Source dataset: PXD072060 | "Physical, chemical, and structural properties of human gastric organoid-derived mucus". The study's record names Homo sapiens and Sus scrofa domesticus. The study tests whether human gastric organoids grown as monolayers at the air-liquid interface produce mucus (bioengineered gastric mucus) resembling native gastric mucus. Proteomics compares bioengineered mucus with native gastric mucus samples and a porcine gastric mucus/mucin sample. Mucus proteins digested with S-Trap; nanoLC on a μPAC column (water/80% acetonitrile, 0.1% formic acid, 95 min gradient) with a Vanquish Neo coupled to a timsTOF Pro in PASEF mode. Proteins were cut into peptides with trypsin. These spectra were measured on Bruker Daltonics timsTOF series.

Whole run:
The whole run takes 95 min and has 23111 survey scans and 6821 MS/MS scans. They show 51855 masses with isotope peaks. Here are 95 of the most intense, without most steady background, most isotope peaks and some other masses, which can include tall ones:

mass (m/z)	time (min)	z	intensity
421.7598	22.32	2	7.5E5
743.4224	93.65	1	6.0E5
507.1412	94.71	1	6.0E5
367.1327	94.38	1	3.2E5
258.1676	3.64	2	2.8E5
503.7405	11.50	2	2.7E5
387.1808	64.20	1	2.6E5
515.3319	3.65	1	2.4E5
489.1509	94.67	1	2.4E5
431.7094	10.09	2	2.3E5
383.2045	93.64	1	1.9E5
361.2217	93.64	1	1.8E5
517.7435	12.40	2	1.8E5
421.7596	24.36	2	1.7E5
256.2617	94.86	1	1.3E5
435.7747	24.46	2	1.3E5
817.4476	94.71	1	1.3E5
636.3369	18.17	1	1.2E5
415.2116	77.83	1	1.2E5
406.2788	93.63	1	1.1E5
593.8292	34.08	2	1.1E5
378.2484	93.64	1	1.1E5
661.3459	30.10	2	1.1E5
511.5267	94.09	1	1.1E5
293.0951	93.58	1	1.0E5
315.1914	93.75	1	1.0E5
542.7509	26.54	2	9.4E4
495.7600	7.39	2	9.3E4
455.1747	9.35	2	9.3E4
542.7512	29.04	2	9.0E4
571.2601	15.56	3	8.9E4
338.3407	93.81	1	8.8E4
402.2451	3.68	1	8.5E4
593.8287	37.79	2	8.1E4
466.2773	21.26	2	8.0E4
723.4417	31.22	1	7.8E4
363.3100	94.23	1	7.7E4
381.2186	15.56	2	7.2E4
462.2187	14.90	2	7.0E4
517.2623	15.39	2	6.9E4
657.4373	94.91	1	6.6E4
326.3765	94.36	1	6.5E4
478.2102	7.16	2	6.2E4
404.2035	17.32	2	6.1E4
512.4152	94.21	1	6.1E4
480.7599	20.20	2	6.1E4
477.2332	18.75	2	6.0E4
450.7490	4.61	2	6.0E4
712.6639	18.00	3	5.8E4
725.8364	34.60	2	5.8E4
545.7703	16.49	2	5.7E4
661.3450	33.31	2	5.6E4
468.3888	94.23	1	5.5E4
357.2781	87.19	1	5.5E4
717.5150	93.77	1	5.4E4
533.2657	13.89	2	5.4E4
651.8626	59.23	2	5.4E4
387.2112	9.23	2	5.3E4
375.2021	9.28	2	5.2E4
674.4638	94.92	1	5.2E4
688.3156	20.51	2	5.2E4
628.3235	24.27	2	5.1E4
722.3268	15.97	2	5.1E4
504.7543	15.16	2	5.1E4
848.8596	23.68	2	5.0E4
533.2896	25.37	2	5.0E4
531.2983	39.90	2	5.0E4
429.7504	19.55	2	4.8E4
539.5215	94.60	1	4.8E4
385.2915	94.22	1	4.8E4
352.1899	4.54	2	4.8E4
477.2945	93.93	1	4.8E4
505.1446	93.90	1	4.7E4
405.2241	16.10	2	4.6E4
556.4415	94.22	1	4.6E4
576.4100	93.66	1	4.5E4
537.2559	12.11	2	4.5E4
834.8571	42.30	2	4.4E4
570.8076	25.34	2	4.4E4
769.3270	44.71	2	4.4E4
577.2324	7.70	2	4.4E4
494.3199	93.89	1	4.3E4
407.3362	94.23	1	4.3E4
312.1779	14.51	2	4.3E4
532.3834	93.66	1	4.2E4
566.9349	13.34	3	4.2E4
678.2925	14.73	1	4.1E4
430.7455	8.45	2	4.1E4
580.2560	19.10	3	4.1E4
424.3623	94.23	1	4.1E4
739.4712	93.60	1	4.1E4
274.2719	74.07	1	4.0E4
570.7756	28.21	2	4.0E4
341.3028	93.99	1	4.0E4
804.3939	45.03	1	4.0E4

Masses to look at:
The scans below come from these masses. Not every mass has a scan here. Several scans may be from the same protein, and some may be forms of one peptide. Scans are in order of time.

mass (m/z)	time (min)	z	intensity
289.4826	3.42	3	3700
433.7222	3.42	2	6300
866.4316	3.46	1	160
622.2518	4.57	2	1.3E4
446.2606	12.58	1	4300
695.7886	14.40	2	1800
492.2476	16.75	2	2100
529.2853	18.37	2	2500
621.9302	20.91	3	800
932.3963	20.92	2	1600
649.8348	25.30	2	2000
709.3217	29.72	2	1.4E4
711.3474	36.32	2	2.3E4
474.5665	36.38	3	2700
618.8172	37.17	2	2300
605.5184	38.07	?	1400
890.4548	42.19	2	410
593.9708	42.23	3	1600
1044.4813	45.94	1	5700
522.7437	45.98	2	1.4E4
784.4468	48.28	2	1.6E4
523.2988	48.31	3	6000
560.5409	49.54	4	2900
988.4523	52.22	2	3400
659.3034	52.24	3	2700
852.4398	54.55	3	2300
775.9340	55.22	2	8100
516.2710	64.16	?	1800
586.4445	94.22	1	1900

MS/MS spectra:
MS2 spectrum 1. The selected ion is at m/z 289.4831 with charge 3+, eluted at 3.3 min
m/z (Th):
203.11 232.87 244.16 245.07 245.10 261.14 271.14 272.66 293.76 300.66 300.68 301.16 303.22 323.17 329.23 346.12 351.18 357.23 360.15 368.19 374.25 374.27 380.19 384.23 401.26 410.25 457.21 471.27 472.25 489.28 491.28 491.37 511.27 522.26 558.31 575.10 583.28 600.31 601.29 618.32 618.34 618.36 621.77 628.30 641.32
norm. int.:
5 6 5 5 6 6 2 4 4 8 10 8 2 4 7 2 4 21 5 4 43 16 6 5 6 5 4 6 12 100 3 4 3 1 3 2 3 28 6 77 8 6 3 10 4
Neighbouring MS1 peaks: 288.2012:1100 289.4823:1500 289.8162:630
Fragment annotation: 489.28 -> y4, 618.32 -> y5, 374.25 -> y3, 600.31 -> y5-H2O, 357.23 -> y3-NH3, 472.25 -> y4-NH3, 300.66 -> y5-H2O++, 471.27 -> y4-H2O, 601.29 -> y5-NH3, 245.07 -> int(ED), 351.18 -> y6-H2O++, 346.12 -> int(TED), 303.22 -> y2
Peptide call: FTEDAKR - 0.98

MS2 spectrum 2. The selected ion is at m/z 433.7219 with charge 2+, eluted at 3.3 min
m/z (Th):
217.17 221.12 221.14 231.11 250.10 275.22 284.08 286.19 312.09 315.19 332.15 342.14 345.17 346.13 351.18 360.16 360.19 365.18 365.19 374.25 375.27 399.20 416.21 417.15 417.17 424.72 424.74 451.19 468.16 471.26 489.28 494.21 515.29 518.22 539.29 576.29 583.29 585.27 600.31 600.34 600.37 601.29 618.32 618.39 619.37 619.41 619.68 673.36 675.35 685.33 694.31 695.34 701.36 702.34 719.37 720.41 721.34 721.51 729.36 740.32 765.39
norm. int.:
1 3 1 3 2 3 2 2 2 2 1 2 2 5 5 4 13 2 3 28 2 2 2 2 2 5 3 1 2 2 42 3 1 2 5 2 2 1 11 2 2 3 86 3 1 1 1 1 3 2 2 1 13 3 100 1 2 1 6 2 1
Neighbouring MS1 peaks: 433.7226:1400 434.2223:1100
Same neutral mass as scan 1, at another charge and at about the same time. The peaks in common include scan 1's y3, y4 and y5.
Fragment annotation: 719.37 -> y6, 618.32 -> y5, 489.28 -> y4, 374.25 -> y3, 360.19 -> y6++, 701.36 -> y6-H2O, 600.31 -> y5-H2O, 346.13 -> int(TED), 351.18 -> y6-H2O++, 424.72 -> precursor-H2O++, 360.16 -> b3-H2O, 702.34 -> y6-NH3, 601.29 -> y5-NH3, 221.12 -> a2, 231.11 -> b2-H2O, 286.19 -> y2-NH3, 471.26 -> y4-H2O
Peptide call: FTEDAKR - 0.99

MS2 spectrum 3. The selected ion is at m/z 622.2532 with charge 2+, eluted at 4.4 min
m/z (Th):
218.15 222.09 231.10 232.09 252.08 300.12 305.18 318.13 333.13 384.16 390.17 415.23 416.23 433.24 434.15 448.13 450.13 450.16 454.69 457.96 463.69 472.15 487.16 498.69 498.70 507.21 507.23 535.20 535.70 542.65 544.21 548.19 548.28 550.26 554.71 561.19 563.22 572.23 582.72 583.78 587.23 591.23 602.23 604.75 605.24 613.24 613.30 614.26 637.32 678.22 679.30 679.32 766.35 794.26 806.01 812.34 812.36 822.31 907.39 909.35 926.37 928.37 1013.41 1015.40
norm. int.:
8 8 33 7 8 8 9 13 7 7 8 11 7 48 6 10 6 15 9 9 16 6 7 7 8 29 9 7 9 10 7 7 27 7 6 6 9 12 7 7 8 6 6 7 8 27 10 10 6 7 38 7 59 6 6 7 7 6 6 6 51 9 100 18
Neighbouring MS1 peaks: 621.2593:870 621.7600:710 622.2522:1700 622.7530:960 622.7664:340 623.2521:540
Fragment annotation: 1013.41 -> y9, 766.35 -> y7, 926.37 -> y8, 433.24 -> y4, 679.30 -> y6, 231.10 -> b2, 507.21 -> y9++, 613.24 -> precursor-H2O++, 548.28 -> y5, 463.69 -> y8++, 318.13 -> b3, 415.23 -> y4-H2O, 563.22 -> y10-NH3++, 454.69 -> y8-H2O++, 305.18 -> y3, 218.15 -> y2, 300.12 -> b3-H2O, 678.22 -> b6-H2O, 498.69 -> y9-NH3++, 909.35 -> y8-NH3
Peptide call: TESC(+57.02)SMDQSAK - 0.99

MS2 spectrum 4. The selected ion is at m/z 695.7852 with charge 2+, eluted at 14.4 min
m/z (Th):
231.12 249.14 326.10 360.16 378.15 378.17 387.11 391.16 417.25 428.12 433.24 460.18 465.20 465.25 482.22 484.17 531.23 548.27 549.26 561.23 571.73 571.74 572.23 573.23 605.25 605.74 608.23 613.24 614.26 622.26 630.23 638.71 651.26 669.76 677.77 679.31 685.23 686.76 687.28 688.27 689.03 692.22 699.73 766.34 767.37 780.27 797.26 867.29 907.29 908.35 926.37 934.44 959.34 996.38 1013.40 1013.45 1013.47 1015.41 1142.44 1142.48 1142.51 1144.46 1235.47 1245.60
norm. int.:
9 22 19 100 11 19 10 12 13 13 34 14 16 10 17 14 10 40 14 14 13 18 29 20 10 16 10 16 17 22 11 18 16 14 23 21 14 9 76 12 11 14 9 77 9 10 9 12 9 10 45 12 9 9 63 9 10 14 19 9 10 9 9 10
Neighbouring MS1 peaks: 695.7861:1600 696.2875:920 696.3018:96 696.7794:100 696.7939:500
Compared with scan 3, the neutral mass is about 147.06 Da heavier. Shared peaks include that scan's y4, y5, y6, y7, y8 and y9. Moved by the same mass: scan 3's b2 to 378.17 (b3 here), b3 to 465.20 (b4 here).
Fragment annotation: 360.16 -> b3-H2O, 766.34 -> y7, 687.28 -> precursor-NH3++, 1013.40 -> y9, 926.37 -> y8, 548.27 -> y5, 433.24 -> y4, 622.26 -> y11++, 679.31 -> y6, 1142.44 -> y10, 378.17 -> b3, 613.24 -> y11-H2O++, 465.20 -> b4, 571.73 -> y10++, 908.35 -> y8-H2O, 231.12 -> b2-H2O, 996.38 -> y9-NH3
Peptide call: FTESC(+57.02)SMDQSAK - 0.99

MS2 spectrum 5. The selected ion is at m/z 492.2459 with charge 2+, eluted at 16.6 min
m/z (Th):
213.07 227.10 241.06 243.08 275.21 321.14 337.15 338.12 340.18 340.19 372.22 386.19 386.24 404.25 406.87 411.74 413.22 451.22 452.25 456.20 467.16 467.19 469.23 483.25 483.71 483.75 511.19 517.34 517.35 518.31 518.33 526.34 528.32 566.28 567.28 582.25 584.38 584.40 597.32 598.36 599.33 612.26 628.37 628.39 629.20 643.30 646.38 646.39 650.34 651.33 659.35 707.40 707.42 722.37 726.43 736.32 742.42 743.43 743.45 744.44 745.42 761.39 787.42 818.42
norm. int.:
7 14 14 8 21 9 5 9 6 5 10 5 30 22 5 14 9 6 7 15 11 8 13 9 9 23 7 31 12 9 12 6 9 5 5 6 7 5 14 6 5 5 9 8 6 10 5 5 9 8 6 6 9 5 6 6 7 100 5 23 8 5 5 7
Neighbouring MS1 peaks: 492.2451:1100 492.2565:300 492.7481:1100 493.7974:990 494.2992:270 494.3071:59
Fragment annotation: 743.43 -> y6, 517.34 -> y4, 386.24 -> y3-H2O, 404.25 -> y3, 275.21 -> y2, 411.74 -> y7-H2O++, 597.32 -> int(PELEK), 241.06 -> b2, 469.23 -> int(PELE), 467.16 -> b4, 372.22 -> y6++, 483.25 -> precursor-H2O++, 338.12 -> b3, 628.37 -> y5-H2O, 213.07 -> a2, 340.19 -> int(PEL), 646.38 -> y5, 566.28 -> int(PPELE)
Peptide call: C(+39.99)PPELEKK - 0.55

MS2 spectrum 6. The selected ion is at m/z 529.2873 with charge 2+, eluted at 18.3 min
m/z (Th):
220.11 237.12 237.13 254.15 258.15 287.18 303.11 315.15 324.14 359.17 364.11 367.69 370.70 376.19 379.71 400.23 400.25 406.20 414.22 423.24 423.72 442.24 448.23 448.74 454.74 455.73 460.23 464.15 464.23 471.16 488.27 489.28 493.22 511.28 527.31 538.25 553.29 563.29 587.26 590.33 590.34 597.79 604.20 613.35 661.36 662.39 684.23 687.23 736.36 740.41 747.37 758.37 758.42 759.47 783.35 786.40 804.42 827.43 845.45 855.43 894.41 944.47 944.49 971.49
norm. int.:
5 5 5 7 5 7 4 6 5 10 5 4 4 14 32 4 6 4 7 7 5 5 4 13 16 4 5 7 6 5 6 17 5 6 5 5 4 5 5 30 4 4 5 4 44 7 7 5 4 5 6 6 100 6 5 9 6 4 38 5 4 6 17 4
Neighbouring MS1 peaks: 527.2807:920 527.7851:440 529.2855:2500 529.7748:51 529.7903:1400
Fragment annotation: no assignments
Peptide call: unidentified

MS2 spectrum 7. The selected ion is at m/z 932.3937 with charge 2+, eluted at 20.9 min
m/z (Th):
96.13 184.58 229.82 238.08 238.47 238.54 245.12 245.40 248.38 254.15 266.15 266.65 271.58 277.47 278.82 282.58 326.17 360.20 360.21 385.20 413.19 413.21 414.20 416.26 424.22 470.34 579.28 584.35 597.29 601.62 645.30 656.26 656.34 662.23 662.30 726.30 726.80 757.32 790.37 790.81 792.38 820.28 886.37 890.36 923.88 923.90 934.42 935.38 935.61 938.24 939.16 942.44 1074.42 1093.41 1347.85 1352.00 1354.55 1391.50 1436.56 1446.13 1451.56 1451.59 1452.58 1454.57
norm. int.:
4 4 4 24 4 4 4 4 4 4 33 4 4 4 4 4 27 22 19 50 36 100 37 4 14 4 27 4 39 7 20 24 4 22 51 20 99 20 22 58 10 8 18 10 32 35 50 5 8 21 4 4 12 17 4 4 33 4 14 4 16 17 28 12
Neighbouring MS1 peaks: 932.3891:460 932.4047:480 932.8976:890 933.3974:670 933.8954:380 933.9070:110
Fragment annotation: 413.21 -> b4, 790.81 -> y14++, 662.30 -> y6, 597.29 -> b6, 414.20 -> y4-NH3, 266.15 -> b3-H2O, 1354.55 -> y12, 923.88 -> precursor-NH3++, 1452.58 -> y13 M+1, 326.17 -> int(PVE), 579.28 -> b6-H2O, 790.37 -> y7, 360.20 -> y3, 662.23 -> int(PSC(+57.02)EGM), 726.30 -> y13++, 757.32 -> b7, 886.37 -> b8, 1451.59 -> y13, 1074.42 -> b10
Peptide call: SPVEPSC(+57.02)EGMQC(+57.02)AAGQR - 0.90 / PSVEPSC(+57.02)EGMQC(+57.02)AAGQR - 0.05
These differ by one swap of neighbours.

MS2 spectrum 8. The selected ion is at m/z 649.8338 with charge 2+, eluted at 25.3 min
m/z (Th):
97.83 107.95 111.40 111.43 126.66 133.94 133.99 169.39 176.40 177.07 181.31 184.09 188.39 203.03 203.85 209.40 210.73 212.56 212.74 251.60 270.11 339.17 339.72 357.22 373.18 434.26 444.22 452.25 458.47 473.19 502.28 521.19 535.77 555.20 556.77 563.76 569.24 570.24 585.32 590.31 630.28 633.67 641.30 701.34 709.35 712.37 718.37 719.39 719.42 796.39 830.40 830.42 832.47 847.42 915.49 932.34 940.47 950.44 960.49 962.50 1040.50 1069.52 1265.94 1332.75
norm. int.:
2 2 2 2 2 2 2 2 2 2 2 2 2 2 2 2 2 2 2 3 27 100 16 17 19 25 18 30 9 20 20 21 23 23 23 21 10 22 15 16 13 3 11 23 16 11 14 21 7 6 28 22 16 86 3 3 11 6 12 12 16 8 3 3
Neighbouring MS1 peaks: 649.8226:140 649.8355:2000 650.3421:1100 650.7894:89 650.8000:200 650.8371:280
Fragment annotation: no assignments
Peptide call: unassigned

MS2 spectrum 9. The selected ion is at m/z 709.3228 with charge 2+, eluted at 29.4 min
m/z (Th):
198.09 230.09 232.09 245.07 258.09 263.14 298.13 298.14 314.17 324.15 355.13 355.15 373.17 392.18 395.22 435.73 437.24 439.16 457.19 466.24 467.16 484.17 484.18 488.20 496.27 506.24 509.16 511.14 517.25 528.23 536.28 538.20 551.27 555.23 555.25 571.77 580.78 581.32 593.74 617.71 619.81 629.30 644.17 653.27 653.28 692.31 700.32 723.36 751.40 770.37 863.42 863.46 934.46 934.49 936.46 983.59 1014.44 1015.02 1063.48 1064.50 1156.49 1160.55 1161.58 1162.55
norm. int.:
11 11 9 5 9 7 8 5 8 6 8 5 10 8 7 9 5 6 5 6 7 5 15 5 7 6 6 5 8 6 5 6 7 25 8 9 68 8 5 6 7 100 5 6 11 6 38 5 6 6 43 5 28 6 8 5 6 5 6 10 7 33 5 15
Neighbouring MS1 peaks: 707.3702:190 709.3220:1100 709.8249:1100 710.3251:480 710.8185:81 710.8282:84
Fragment annotation: no assignments
Peptide call: unknown

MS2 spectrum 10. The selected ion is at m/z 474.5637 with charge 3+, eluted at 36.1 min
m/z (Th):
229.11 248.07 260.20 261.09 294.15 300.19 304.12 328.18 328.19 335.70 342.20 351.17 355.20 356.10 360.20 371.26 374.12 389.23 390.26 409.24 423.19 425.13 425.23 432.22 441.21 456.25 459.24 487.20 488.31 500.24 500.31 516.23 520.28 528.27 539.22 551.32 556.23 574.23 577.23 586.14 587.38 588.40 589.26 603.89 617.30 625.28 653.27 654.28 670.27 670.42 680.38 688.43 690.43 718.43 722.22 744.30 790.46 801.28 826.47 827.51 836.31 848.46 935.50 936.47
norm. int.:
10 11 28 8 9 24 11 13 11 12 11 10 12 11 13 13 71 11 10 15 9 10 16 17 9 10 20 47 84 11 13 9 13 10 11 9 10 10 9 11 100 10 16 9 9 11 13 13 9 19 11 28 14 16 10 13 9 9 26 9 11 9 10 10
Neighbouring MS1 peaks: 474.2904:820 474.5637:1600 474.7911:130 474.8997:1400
Fragment annotation: 587.38 -> y5, 488.31 -> y4, 374.12 -> b3, 487.20 -> b4, 688.43 -> y6, 260.20 -> y2, 300.19 -> int(TVV), 459.24 -> y8-H2O++, 670.42 -> y6-H2O, 248.07 -> int(SC(+57.02)), 389.23 -> y3, 356.10 -> b3-H2O, 935.50 -> y8, 574.23 -> b5, 556.23 -> b5-H2O, 848.46 -> y7
Peptide call: DEELSC(+57.02)TVVELK - 0.99

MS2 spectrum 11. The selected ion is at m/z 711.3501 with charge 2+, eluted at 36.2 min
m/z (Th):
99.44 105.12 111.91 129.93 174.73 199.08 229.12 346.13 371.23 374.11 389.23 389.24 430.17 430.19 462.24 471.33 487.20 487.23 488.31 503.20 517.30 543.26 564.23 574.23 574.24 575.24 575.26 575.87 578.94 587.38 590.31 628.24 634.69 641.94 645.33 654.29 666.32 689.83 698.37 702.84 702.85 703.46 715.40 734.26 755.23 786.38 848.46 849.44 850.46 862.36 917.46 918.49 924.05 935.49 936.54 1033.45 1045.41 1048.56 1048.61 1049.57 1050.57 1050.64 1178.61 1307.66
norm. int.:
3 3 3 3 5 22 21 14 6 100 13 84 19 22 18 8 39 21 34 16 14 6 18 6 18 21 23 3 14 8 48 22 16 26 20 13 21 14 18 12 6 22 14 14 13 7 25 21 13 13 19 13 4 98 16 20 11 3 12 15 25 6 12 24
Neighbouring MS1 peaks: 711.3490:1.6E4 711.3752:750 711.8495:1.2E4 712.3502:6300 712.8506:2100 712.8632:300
The same neutral mass as scan 10, in a different charge state and at about the same time. Recurring here: that scan's b3, b4, b5, y4, y5, y7 and y8.
Fragment annotation: 374.11 -> b3, 935.49 -> y8, 389.24 -> y3, 487.20 -> b4, 488.31 -> y4, 848.46 -> y7, 229.12 -> int(VE), 1033.45 -> b9, 645.33 -> y11-NH3++, 917.46 -> y8-H2O, 574.24 -> b5, 346.13 -> a3, 734.26 -> b6, 702.84 -> precursor-NH3++, 587.38 -> y5, 371.23 -> y3-H2O, 1048.56 -> y9
Peptide call: DEELSC(+57.02)TVVELK - 0.99

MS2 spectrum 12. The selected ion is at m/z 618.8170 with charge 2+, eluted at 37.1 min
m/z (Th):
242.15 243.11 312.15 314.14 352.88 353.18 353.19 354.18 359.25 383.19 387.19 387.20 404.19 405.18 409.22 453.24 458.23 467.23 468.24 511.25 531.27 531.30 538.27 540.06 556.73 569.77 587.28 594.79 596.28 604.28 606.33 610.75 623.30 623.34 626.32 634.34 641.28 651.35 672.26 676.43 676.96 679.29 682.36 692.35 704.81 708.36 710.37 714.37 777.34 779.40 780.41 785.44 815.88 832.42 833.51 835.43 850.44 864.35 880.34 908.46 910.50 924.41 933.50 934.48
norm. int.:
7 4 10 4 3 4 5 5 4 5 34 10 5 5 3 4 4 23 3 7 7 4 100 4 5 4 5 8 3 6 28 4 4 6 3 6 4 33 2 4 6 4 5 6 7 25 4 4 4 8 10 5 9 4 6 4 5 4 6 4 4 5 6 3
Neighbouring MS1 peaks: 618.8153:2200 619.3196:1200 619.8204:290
Fragment annotation: no assignments
Peptide call: none found

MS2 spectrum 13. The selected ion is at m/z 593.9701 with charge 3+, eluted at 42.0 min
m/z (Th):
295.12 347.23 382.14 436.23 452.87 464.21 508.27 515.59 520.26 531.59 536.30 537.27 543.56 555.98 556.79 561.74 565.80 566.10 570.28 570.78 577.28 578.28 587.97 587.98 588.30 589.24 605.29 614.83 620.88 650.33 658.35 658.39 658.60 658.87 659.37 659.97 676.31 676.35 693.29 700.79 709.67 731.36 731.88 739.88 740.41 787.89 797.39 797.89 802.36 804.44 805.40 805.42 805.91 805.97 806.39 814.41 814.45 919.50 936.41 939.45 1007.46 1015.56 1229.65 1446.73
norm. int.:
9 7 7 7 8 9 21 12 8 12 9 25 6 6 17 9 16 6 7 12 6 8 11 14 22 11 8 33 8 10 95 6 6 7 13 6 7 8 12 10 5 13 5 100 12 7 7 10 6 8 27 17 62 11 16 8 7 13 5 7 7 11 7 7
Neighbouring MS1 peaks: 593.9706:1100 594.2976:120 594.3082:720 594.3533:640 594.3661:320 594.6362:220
Fragment annotation: 739.88 -> y13++, 658.35 -> y12++, 614.83 -> y11++, 805.40 -> y14++, 537.27 -> y14+++, 588.30 -> precursor-NH3+++, 508.27 -> y9++, 556.79 -> y10-NH3++, 731.36 -> y13-NH3++, 1015.56 -> y9, 587.97 -> precursor-H2O+++, 464.21 -> int(YSVN), 676.35 -> y6, 804.44 -> y7, 347.23 -> y3, 382.14 -> int(MYS), 577.28 -> y5
Peptide call: GLMYSVNPNKVDDLSK - 0.99

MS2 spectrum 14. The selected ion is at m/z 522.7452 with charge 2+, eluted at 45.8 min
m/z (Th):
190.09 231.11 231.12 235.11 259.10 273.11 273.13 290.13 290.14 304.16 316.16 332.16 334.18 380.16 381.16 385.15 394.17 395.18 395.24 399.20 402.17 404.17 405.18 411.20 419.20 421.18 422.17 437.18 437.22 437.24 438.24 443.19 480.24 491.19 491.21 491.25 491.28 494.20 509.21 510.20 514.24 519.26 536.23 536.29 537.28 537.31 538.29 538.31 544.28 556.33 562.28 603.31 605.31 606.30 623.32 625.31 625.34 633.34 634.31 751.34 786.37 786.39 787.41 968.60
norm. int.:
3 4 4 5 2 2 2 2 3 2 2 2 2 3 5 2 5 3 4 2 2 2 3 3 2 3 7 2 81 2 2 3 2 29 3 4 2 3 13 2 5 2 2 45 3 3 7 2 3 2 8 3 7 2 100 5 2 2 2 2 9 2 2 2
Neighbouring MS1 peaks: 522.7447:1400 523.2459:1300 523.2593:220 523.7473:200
Fragment annotation: 623.32 -> y5, 437.22 -> y3, 536.29 -> y4, 491.19 -> b4-H2O, 509.21 -> b4, 786.37 -> y6, 422.17 -> b3, 605.31 -> y5-H2O, 394.17 -> a3, 231.12 -> a2, 290.14 -> y2, 259.10 -> b2, 519.26 -> y4-NH3, 419.20 -> y3-H2O
Peptide call: (-17.03)-QFYSVFDR - 0.99

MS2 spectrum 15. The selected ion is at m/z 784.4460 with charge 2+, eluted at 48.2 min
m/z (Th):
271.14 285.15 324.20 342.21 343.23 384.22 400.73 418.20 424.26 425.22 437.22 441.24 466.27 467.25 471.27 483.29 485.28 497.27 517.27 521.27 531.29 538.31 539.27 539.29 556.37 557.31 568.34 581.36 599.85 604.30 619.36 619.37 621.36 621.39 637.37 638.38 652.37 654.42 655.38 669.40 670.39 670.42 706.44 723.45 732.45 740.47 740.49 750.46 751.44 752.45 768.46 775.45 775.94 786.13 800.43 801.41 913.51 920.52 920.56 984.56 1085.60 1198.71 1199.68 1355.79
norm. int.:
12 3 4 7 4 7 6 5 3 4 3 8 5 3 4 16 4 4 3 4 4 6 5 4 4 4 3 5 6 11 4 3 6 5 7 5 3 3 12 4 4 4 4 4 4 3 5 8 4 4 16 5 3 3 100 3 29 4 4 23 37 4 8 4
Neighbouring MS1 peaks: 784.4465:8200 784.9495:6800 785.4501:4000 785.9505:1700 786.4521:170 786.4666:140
Fragment annotation: 800.43 -> y8, 1085.60 -> y11, 913.51 -> y9, 984.56 -> y10, 483.29 -> b5, 768.46 -> b8, 271.14 -> b3, 655.38 -> b7, 604.30 -> y6, 750.46 -> b8-H2O, 637.37 -> b7-H2O, 599.85 -> y12++, 466.27 -> b5-NH3, 775.45 -> precursor-H2O++, 418.20 -> y4, 751.44 -> b8-NH3, 775.94 -> precursor-NH3++, 740.47 -> a8, 517.27 -> y5
Peptide call: VNGVLTALPVSVADGR - 0.99

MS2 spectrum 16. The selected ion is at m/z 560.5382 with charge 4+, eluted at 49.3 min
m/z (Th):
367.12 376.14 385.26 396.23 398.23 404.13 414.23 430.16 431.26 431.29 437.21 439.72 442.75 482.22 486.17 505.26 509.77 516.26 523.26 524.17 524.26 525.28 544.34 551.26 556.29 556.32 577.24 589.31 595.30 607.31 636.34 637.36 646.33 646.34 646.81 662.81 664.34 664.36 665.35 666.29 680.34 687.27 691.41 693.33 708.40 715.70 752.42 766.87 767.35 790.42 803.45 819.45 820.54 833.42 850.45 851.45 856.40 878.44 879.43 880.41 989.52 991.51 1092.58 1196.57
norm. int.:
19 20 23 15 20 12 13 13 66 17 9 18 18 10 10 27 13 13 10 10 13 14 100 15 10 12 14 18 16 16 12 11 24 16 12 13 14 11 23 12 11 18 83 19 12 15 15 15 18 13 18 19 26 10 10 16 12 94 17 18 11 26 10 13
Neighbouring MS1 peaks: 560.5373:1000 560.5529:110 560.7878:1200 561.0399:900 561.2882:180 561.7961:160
Fragment annotation: 544.34 -> y5, 878.44 -> b8, 691.41 -> y6, 431.26 -> y4, 414.23 -> y4-NH3, 850.45 -> a8, 556.29 -> precursor-NH3++++
Peptide call: VITYAGC(+57.02)ITQMYFFILGNK - 0.60

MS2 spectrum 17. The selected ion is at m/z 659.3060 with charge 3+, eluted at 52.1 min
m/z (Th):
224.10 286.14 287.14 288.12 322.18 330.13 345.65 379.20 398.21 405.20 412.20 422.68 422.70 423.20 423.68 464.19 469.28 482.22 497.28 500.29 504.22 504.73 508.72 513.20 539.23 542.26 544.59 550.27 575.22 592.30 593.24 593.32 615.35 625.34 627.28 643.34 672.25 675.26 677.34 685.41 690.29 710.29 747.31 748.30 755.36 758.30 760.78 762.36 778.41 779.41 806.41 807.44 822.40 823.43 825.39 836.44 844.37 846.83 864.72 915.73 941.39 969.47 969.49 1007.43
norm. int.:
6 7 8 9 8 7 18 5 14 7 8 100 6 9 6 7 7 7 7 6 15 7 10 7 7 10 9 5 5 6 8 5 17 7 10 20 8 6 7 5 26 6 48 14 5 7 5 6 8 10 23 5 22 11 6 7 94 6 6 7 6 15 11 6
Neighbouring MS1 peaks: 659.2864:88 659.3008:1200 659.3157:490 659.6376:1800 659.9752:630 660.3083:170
Fragment annotation: 422.68 -> y7++, 844.37 -> y7, 747.31 -> y6, 690.29 -> y5, 822.40 -> b7, 345.65 -> y5++, 504.22 -> y8++, 969.47 -> b8, 627.28 -> y10++, 288.12 -> y4-H2O++, 593.24 -> y4, 286.14 -> int(GEV), 464.19 -> y3, 1007.43 -> y8, 825.39 -> y14++, 575.22 -> y4-H2O
Peptide call: YYPLGEVFYPGPEC(+57.02)ER - 0.99

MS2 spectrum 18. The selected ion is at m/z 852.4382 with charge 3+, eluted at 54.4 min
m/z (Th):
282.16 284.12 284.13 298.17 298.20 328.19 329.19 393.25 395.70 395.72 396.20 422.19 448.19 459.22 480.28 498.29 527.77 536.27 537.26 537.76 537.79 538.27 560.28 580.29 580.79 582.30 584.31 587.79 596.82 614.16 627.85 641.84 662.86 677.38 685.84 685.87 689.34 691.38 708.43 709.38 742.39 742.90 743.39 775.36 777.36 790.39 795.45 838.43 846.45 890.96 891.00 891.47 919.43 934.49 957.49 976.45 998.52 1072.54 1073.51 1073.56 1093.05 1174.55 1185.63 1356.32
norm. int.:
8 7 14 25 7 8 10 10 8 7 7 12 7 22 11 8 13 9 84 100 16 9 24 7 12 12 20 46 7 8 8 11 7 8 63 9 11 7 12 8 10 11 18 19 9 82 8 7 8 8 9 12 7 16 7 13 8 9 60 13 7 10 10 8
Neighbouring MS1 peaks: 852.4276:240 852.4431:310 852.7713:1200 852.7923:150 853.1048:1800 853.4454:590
Fragment annotation: no assignments
Peptide call: not identified

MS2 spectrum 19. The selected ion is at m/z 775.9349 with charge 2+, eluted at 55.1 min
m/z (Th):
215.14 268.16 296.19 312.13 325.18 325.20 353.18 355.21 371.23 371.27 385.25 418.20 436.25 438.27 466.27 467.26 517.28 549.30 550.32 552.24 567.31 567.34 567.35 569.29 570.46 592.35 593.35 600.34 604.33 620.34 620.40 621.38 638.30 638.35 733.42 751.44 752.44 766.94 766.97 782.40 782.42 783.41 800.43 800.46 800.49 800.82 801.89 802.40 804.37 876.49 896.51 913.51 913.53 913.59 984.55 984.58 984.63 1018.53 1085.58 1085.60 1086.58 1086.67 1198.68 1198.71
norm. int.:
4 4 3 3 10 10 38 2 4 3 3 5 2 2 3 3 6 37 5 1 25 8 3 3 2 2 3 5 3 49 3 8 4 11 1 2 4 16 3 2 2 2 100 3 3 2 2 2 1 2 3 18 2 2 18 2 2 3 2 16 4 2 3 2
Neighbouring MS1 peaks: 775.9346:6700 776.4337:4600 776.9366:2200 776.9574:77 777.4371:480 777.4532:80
Fragment annotation: 800.43 -> y8, 620.34 -> b7-H2O, 353.18 -> b4, 549.30 -> b6-H2O, 567.31 -> b6, 913.51 -> y9, 984.55 -> y10, 1085.60 -> y11, 766.94 -> precursor-H2O++, 638.35 -> b7, 517.28 -> y5, 418.20 -> y4, 371.23 -> int(GVLT), 569.29 -> int(PVSVAD), 1198.68 -> y12, 466.27 -> b5, 782.42 -> y8-H2O, 783.41 -> y8-NH3, 438.27 -> a5, 751.44 -> b8, 733.42 -> b8-H2O
Peptide call: VN(-17.03)GVLTALPVSVADGR - 0.35

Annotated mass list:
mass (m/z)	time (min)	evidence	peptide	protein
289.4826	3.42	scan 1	FTEDAKR	SERPINA3
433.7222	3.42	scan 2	FTEDAKR	SERPINA3
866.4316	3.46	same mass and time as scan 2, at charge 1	FTEDAKR	SERPINA3
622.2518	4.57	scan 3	TESC(+57.02)SMDQSAK	CTSE
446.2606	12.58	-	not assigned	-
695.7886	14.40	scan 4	FTESC(+57.02)SMDQSAK	CTSE
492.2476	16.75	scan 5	C(+39.99)PPELEKK (uncertain)	FCGBP, if the peptide is right
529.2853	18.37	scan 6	not assigned	-
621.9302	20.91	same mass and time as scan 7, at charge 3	SPVEPSC(+57.02)EGMQC(+57.02)AAGQR	FCGBP
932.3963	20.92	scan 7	SPVEPSC(+57.02)EGMQC(+57.02)AAGQR	FCGBP
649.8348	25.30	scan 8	not assigned	-
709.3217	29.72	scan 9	not assigned	-
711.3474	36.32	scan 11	DEELSC(+57.02)TVVELK	SERPINA3
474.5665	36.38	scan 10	DEELSC(+57.02)TVVELK	SERPINA3
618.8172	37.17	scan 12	not assigned	-
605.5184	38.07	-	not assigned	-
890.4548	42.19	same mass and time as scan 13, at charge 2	GLMYSVNPNKVDDLSK	GKN1
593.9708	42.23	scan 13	GLMYSVNPNKVDDLSK	GKN1
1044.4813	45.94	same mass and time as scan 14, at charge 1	(-17.03)-QFYSVFDR	CTSE
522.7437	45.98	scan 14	(-17.03)-QFYSVFDR	CTSE
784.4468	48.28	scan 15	VNGVLTALPVSVADGR	FCGBP
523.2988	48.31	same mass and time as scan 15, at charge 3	VNGVLTALPVSVADGR	FCGBP
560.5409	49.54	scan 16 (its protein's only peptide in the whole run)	VITYAGC(+57.02)ITQMYFFILGNK (uncertain)	G-protein coupled receptors family 1 profile domain-containing protein (A0A8D1DKD9), if the peptide is right (rests on one peptide)
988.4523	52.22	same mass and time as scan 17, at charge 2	YYPLGEVFYPGPEC(+57.02)ER	FCGBP
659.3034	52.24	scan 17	YYPLGEVFYPGPEC(+57.02)ER	FCGBP
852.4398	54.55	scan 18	not assigned	-
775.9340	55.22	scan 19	VN(-17.03)GVLTALPVSVADGR (only a guess)	FCGBP, if the peptide is right
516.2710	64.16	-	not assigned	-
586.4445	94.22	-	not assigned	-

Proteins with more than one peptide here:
- Scans 1, 2, 10 and 11: 2 peptides of Alpha-1-antichymotrypsin (SERPINA3, P01011). These scans cover residues 153-159 and 256-267 of its 423 residues.
- Scans 3, 4 and 14: 3 peptides of Cathepsin E (CTSE, P14091). These scans cover residues 56-67 and 377-384 of its 396 residues.
- Scans 7, 15 and 17: 3 peptides of IgGFc-binding protein (FCGBP, Q9Y6R7). These scans cover residues 438-454, 1756-1771 and 4800-4815 of its 5405 residues. Scans 5 and 19 may belong here too.